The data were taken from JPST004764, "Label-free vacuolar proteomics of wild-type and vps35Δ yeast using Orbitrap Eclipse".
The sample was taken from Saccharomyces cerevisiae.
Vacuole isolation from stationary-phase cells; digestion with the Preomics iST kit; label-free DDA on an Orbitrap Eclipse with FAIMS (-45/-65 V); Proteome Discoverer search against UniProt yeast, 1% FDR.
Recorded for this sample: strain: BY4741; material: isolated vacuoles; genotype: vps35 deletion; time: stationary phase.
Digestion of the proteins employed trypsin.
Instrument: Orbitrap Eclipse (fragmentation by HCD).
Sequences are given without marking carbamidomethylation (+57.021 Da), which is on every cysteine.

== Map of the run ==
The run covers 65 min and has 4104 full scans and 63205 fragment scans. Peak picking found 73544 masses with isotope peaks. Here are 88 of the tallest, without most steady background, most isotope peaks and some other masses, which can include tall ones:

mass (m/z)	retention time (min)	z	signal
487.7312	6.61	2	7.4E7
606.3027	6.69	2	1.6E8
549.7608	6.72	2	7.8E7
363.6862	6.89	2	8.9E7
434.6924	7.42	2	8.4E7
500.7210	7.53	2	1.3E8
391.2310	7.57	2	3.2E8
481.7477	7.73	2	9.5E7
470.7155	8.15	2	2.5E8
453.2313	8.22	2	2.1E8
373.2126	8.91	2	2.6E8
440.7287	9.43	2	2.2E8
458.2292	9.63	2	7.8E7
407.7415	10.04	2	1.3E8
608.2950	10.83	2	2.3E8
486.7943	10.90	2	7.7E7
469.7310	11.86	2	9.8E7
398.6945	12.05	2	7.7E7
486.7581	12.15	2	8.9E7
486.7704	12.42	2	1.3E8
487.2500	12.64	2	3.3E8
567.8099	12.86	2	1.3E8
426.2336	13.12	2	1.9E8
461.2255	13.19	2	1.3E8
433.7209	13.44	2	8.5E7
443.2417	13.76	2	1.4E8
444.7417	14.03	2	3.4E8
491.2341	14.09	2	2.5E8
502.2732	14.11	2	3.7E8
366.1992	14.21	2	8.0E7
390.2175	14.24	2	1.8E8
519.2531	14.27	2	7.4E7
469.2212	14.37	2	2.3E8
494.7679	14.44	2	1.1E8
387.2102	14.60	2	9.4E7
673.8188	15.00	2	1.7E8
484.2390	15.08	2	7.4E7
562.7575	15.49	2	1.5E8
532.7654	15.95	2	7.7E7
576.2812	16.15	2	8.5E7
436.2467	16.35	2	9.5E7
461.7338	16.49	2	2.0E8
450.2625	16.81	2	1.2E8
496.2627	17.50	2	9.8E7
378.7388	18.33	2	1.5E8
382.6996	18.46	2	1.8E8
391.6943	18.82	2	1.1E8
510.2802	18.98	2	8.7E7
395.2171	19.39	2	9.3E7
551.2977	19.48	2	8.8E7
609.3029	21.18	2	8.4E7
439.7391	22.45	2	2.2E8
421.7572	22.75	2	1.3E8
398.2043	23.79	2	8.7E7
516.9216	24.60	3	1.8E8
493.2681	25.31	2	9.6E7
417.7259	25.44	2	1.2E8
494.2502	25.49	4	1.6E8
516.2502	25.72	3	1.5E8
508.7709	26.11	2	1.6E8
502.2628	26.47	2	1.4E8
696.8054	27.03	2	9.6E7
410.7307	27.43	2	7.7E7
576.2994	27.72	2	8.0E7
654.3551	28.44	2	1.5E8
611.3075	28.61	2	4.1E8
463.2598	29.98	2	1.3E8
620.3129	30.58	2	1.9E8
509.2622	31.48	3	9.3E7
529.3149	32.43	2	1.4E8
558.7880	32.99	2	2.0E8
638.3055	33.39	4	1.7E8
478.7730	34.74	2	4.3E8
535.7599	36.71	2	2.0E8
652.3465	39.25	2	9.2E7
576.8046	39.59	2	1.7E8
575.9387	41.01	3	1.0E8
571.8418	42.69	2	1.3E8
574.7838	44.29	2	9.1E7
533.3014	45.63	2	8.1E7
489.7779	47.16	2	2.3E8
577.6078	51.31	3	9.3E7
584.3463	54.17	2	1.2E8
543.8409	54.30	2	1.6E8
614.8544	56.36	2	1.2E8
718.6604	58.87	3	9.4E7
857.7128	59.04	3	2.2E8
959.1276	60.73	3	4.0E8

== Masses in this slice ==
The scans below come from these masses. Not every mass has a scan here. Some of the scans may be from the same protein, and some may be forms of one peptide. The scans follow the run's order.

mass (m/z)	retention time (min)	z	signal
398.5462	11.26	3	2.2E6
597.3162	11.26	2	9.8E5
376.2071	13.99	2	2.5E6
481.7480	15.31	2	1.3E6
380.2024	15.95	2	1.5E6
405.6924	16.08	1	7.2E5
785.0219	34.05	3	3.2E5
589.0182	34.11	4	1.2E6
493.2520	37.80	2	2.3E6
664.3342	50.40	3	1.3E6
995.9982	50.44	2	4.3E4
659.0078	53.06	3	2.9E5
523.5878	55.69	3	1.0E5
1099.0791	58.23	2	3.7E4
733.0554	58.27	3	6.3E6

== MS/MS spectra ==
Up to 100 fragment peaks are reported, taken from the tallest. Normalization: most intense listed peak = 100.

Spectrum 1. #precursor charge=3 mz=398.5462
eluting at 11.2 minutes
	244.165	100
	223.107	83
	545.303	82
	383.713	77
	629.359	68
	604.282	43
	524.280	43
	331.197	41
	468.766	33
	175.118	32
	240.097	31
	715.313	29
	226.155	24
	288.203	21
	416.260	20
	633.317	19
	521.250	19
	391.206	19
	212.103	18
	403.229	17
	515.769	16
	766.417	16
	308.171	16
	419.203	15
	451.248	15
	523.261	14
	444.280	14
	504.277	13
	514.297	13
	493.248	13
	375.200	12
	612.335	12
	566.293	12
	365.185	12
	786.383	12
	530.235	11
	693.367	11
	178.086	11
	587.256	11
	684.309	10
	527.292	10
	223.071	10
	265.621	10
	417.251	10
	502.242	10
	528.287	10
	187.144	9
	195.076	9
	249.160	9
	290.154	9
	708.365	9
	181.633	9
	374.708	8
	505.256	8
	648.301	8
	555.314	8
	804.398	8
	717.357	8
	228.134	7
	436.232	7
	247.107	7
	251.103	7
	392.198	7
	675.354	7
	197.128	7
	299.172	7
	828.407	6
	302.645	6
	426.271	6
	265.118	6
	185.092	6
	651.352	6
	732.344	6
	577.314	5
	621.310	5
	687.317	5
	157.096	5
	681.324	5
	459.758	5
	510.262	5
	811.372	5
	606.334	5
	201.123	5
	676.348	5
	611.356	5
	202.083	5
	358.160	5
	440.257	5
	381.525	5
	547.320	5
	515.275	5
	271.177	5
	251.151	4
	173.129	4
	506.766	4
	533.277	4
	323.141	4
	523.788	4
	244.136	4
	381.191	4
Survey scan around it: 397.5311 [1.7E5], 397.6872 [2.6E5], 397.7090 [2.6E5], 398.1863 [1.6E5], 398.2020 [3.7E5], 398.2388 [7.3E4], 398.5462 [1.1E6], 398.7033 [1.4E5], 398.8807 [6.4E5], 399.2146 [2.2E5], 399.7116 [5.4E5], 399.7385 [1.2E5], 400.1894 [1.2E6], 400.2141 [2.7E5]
Peak labels:
244.165,y2
331.197,y3
444.280,y4
629.359,y6
766.417,y7
383.713,y7^2
440.257,y8^2
468.766,y9^2
226.155,y2-H2O
157.096,y3-H2O^2
426.271,y4-H2O
555.314,y5-NH3
611.356,y6-H2O
612.335,y6-NH3
374.708,y7-H2O^2
375.200,y7-NH3^2
459.758,y9-H2O^2
523.788,y10-H2O^2
524.280,y10-NH3^2
240.097,b2-H2O
604.282,b6-H2O
302.645,b6-H2O^2
732.344,b7-H2O
299.172,int. QGL
308.171,int. GLH
436.232,int. QGLH
Proposed peptides: {"EQGLHGQLSPK": 0.99}

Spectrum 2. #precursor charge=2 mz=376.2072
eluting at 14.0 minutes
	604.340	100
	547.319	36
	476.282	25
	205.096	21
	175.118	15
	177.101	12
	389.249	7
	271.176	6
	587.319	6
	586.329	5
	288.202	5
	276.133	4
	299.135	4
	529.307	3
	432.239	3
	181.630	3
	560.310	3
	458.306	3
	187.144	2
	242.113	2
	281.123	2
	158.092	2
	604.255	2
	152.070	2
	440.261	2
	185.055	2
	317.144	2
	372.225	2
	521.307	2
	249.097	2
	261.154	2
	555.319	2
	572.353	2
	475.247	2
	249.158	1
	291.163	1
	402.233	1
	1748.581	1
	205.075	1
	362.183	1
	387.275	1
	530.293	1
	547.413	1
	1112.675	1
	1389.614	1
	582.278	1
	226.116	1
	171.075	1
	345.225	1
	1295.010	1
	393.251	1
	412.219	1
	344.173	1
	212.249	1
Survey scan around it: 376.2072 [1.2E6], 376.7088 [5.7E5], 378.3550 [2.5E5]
Peak labels:
175.118,y1
288.202,y2
389.249,y3
476.282,y4
547.319,y5
604.340,y6
205.096,b2
276.133,b3
158.092,y1-NH3
271.176,y2-NH3
372.225,y3-NH3
529.307,y5-H2O
530.293,y5-NH3
586.329,y6-H2O
177.101,a2
317.144,int. GAST
Proposed peptides: {"FGASTIR": 0.99}

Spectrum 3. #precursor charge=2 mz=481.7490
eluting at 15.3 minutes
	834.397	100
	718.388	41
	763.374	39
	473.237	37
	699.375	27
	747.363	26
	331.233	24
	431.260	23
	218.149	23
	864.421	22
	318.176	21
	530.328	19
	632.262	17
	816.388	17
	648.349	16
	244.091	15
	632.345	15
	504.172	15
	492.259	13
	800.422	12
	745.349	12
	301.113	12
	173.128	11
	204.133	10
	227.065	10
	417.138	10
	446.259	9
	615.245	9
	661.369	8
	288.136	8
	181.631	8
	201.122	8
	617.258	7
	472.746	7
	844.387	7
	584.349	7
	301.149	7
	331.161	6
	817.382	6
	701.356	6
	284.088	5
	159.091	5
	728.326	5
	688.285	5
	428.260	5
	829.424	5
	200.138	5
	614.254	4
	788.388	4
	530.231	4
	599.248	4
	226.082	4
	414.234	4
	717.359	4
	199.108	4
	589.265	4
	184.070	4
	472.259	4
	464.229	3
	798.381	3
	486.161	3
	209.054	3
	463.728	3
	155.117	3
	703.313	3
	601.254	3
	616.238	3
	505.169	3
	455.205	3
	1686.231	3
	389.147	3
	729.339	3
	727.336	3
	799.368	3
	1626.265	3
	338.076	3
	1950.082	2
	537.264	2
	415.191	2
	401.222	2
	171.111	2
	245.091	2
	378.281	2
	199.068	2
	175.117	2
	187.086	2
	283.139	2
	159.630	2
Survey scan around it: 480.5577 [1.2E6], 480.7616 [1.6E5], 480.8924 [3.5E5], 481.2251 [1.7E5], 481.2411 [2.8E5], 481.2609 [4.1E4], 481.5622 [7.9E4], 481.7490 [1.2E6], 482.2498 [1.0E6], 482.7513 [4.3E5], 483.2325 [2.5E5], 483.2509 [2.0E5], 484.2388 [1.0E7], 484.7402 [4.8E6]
Peak labels:
218.149,y2
331.233,y3
446.259,y4
632.345,y5
747.363,y6
834.397,y7
331.161,b3
632.262,b5
745.349,b6
816.388,b7
200.138,y2-H2O
201.122,y2-NH3
199.108,b2-NH3
614.254,b5-H2O
615.245,b5-NH3
727.336,b6-H2O
728.326,b6-NH3
798.381,b7-H2O
799.368,b7-NH3
717.359,a6
788.388,a7
472.746,precursor-H2O^2
473.237,precursor-NH3^2
389.147,int. SDW
417.138,int. DWD
504.172,int. SDWD
159.091,imm(W)
Proposed peptides: {"KSDWDLAK": 0.99}

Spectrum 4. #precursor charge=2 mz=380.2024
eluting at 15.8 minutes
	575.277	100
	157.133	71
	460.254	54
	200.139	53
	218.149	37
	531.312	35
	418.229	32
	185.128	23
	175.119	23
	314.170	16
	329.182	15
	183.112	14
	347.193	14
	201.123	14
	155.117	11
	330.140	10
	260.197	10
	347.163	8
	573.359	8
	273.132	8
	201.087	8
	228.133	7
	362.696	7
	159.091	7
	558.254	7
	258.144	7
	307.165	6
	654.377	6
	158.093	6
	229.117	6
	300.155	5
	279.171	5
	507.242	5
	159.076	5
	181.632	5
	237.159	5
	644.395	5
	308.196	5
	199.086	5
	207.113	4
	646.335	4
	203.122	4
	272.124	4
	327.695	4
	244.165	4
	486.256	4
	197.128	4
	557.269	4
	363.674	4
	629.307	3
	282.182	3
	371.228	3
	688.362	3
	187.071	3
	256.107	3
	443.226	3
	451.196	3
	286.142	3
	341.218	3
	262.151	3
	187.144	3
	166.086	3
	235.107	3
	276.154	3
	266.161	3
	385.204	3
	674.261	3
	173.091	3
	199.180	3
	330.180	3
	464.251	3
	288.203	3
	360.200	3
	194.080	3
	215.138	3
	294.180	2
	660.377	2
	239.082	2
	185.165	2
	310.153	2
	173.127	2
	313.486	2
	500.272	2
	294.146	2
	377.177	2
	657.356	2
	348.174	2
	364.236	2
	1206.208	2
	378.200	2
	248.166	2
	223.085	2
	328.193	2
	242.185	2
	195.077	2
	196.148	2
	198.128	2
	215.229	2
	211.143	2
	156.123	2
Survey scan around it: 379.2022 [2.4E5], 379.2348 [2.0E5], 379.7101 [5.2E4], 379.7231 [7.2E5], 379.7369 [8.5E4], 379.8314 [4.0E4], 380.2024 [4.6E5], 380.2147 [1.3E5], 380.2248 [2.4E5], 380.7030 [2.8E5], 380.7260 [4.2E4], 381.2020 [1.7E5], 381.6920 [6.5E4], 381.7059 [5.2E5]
Peak labels:
175.119,y1
347.163,y3
460.254,y4
575.277,y5
688.362,y6
185.128,b2
300.155,b3
158.093,y1-NH3
330.140,y3-NH3
443.226,y4-NH3
557.269,y5-H2O
558.254,y5-NH3
157.133,a2
286.142,int. DLG
Proposed peptides: {"AIDLGDR": 0.98}

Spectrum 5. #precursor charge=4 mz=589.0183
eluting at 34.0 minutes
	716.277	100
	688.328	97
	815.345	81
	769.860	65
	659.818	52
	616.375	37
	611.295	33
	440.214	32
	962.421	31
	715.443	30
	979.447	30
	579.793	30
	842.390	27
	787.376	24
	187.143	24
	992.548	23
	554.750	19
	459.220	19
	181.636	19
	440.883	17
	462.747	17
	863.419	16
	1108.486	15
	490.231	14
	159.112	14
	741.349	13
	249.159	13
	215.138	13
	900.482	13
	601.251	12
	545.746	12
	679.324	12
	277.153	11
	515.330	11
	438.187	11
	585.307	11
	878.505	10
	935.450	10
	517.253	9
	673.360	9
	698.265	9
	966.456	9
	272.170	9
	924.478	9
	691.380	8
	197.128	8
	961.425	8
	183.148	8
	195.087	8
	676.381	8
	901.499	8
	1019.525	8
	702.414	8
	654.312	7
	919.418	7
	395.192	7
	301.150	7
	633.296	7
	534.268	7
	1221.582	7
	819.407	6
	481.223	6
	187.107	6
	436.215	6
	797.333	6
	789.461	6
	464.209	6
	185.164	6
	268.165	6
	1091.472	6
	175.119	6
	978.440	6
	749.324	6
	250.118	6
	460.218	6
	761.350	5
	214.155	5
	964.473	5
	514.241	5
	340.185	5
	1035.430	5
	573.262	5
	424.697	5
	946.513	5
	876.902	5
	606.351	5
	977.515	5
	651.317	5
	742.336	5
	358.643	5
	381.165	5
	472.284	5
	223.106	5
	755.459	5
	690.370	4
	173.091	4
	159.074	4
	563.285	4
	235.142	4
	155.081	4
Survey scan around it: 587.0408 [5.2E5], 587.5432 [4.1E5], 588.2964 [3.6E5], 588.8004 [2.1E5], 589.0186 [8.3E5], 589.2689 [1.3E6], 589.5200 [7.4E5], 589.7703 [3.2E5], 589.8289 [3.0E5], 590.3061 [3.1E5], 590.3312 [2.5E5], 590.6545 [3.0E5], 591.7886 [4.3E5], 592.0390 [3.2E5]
Peak labels:
175.119,y1
272.170,y2
517.253,y4
654.312,y5
741.349,y6
842.390,y7
979.447,y8
490.231,y8^2
1108.486,y9
554.750,y9^2
1221.582,y10
611.295,y10^2
659.818,y11^2
440.214,y11^3
688.328,y12^2
459.220,y12^3
769.860,y13^2
876.902,y15^2
195.087,b2
381.165,b3
438.187,b4
601.251,b5
716.277,b6
358.643,b6^2
815.345,b7
1035.430,b9
962.421,y8-NH3
481.223,y8-H2O^2
1091.472,y9-NH3
545.746,y9-H2O^2
679.324,y12-H2O^2
761.350,y13-NH3^2
978.440,y17-NH3^2
698.265,b6-H2O
797.333,b7-H2O
155.081,int. GP
268.165,int. GPI
340.185,int. PIE
Proposed peptides: {"HGWGYDVYGPIEHTSHNMPR": 0.99}

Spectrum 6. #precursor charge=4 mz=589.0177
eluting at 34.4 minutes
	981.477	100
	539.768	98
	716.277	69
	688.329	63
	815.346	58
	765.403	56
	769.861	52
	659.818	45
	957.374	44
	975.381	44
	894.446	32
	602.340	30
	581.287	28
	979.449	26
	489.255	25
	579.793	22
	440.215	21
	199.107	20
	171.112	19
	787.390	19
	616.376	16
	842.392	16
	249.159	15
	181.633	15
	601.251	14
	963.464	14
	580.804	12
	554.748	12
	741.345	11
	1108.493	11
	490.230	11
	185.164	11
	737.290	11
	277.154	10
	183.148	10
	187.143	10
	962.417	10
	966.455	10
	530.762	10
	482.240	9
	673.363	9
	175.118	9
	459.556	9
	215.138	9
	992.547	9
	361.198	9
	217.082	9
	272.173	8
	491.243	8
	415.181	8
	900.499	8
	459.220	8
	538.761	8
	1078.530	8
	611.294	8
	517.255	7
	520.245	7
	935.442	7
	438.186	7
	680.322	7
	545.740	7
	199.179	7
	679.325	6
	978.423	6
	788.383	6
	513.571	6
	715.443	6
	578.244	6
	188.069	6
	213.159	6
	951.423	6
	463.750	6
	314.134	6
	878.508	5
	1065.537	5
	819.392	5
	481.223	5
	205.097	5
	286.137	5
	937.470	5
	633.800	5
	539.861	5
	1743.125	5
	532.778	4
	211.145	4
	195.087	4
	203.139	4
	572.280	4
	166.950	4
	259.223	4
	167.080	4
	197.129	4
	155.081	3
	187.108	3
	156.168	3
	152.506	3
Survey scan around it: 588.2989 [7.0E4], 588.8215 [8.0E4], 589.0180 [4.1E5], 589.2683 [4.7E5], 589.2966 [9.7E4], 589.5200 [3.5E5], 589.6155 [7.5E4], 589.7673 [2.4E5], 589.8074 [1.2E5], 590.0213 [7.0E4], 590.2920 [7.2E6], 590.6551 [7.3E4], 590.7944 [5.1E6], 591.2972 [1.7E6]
Same precursor as scan 5 and at about the same time. The peaks in common include scan 5's y9, y9^2, y10^2, y11^2, y11^3, y12^2, y12^3 and y13^2.
Peak labels:
175.118,y1
272.173,y2
517.255,y4
741.345,y6
842.392,y7
979.449,y8
490.230,y8^2
1108.493,y9
554.748,y9^2
611.294,y10^2
659.818,y11^2
440.215,y11^3
688.329,y12^2
459.220,y12^3
769.861,y13^2
513.571,y13^3
819.392,y14^2
195.087,b2
438.186,b4
601.251,b5
716.277,b6
815.346,b7
962.417,y8-NH3
481.223,y8-H2O^2
545.740,y9-H2O^2
679.325,y12-H2O^2
459.556,y12^3 13C
Proposed peptides: {"HGWGYDVYGPIEHTSHNMPR": 0.99}

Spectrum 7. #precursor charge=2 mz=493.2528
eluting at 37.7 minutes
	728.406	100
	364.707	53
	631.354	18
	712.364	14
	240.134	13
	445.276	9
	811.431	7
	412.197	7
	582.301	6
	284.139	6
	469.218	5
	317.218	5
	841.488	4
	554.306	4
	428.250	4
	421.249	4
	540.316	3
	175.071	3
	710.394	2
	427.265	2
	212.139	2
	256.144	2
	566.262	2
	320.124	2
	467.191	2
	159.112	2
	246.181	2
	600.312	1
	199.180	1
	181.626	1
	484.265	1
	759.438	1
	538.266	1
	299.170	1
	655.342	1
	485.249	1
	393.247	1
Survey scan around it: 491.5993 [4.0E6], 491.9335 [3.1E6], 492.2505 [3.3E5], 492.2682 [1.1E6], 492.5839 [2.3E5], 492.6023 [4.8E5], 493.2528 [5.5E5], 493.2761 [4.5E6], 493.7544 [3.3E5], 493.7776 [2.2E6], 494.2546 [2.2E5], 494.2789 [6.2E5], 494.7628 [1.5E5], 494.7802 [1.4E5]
Peak labels:
246.181,y2
393.247,y3
540.316,y4
655.342,y5
712.364,y6
811.431,y7
175.071,b2
Proposed peptides: {"SSVGDFFVK": 0.90}

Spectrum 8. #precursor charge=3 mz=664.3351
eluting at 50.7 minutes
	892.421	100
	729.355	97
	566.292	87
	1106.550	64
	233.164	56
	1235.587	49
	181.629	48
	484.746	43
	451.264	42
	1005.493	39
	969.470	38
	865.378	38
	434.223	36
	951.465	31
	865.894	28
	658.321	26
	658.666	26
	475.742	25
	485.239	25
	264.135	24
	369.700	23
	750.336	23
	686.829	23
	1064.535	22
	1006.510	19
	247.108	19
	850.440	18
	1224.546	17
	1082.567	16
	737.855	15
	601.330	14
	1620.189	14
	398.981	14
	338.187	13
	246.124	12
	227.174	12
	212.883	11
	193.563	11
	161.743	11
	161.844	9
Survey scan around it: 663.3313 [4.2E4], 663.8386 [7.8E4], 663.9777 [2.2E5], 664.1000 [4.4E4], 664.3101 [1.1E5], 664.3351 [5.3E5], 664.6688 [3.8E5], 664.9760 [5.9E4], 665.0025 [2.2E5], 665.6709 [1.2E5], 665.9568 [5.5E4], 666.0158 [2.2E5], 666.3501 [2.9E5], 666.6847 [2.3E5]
Peak labels:
338.187,y2
451.264,y3
566.292,y4
729.355,y5
892.421,y6
1005.493,y7
1106.550,y8
1235.587,y9
686.829,y10^2
850.440,y13^2
601.330,b5-H2O
369.700,b6-H2O^2
434.223,b7-H2O^2
969.470,b8-NH3
484.746,b8-H2O^2
485.239,b8-NH3^2
1082.567,b9-NH3
264.135,a2
658.321,precursor-H2O^3
658.666,precursor-NH3^3
227.174,int. LL
Proposed peptides: {"QYLLTHETLYYDLYR": 0.99}

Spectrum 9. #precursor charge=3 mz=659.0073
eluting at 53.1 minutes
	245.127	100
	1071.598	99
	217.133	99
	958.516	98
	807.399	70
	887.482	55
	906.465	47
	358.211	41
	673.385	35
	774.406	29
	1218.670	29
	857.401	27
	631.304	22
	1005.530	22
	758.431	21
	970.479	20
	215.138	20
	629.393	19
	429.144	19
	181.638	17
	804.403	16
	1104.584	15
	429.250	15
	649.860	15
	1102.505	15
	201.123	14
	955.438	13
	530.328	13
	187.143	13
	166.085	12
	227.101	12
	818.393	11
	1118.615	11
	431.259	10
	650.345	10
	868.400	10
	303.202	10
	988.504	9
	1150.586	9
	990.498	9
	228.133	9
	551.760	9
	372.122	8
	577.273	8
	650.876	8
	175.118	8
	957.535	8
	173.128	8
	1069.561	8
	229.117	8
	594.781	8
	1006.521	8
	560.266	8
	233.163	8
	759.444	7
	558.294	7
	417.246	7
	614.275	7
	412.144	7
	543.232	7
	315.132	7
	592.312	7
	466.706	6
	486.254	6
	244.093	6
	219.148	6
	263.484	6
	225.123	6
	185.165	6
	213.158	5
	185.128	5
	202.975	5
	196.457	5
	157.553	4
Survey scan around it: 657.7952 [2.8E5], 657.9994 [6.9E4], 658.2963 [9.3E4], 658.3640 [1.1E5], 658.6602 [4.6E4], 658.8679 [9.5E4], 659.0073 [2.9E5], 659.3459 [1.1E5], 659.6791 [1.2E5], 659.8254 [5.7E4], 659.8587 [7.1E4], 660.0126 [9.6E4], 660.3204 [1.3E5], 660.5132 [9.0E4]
Peak labels:
431.259,y4
807.399,y7
906.465,y8
1005.530,y9
1118.615,y10
560.266,b6
631.304,b7
857.401,b9
970.479,b10
1069.561,b11
988.504,y9-NH3
543.232,b6-NH3
614.275,b7-NH3
Proposed peptides: {"QSSSGLAPEIVVFNDGNIK": 0.90}

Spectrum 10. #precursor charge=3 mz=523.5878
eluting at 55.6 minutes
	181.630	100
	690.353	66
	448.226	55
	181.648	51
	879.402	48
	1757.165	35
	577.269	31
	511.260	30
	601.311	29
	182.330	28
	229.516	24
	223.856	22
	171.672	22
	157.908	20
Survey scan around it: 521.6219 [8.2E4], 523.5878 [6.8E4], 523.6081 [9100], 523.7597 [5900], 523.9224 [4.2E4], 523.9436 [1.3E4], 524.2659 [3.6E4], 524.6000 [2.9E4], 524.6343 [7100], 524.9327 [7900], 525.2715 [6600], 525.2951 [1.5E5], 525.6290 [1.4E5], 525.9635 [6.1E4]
Peak labels:
448.226,y3
577.269,y4
690.353,y5
879.402,b7
Proposed peptides: {"DRIESMFLESWR": 0.90}

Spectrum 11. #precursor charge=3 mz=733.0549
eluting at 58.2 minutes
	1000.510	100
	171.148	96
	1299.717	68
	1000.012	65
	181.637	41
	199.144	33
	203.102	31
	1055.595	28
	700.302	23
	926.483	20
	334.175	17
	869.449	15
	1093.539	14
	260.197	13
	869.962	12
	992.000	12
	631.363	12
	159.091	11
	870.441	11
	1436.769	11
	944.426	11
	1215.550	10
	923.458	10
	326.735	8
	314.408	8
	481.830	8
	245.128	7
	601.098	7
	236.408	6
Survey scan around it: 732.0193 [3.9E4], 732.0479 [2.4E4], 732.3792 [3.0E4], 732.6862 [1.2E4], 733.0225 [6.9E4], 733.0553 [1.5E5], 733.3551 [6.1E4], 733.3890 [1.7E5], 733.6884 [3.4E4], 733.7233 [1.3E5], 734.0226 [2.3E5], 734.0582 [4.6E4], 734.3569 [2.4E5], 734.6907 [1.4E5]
Peak labels:
260.197,y2
631.363,y5
1055.595,y9
1299.717,y11
1436.769,y12
869.449,y15^2
926.483,y16^2
1000.012,y17^2
199.144,b2
171.148,a2
245.128,int. PF
1000.510,y17^2 13C
Proposed peptides: {"VVFNTEAHPFPVLDEEILK": 0.90}

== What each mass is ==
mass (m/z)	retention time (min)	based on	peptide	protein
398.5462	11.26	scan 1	EQGLHGQLSPK	MNS1
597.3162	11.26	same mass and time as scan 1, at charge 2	EQGLHGQLSPK	MNS1
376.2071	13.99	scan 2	FGASTIR	MNS1
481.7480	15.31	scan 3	KSDWDLAK	MNS1
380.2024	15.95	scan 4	AIDLGDR	MNS1
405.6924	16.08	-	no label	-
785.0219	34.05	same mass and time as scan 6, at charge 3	HGWGYDVYGPIEHTSHNMPR	MNS1
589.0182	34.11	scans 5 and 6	HGWGYDVYGPIEHTSHNMPR	MNS1
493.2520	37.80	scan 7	SSVGDFFVK	MNS1
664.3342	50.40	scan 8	QYLLTHETLYYDLYR	MNS1
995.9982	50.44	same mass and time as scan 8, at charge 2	QYLLTHETLYYDLYR	MNS1
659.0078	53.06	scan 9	QSSSGLAPEIVVFNDGNIK	MNS1
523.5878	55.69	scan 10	DRIESMFLESWR	MNS1
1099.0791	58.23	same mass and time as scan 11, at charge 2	VVFNTEAHPFPVLDEEILK	MNS1
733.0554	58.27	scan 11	VVFNTEAHPFPVLDEEILK	MNS1

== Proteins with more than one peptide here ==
- Scans 1, 2, 3, 4, 5, 6, 7, 8, 9, 10 and 11: 10 peptides of Endoplasmic reticulum mannosyl-oligosaccharide 1,2-alpha-mannosidase (MNS1, P32906). These scans cover residues 40-51, 56-75, 163-169, 263-269, 284-298, 324-334, 372-379, 391-409, 416-424 and 521-539 of its 549 residues.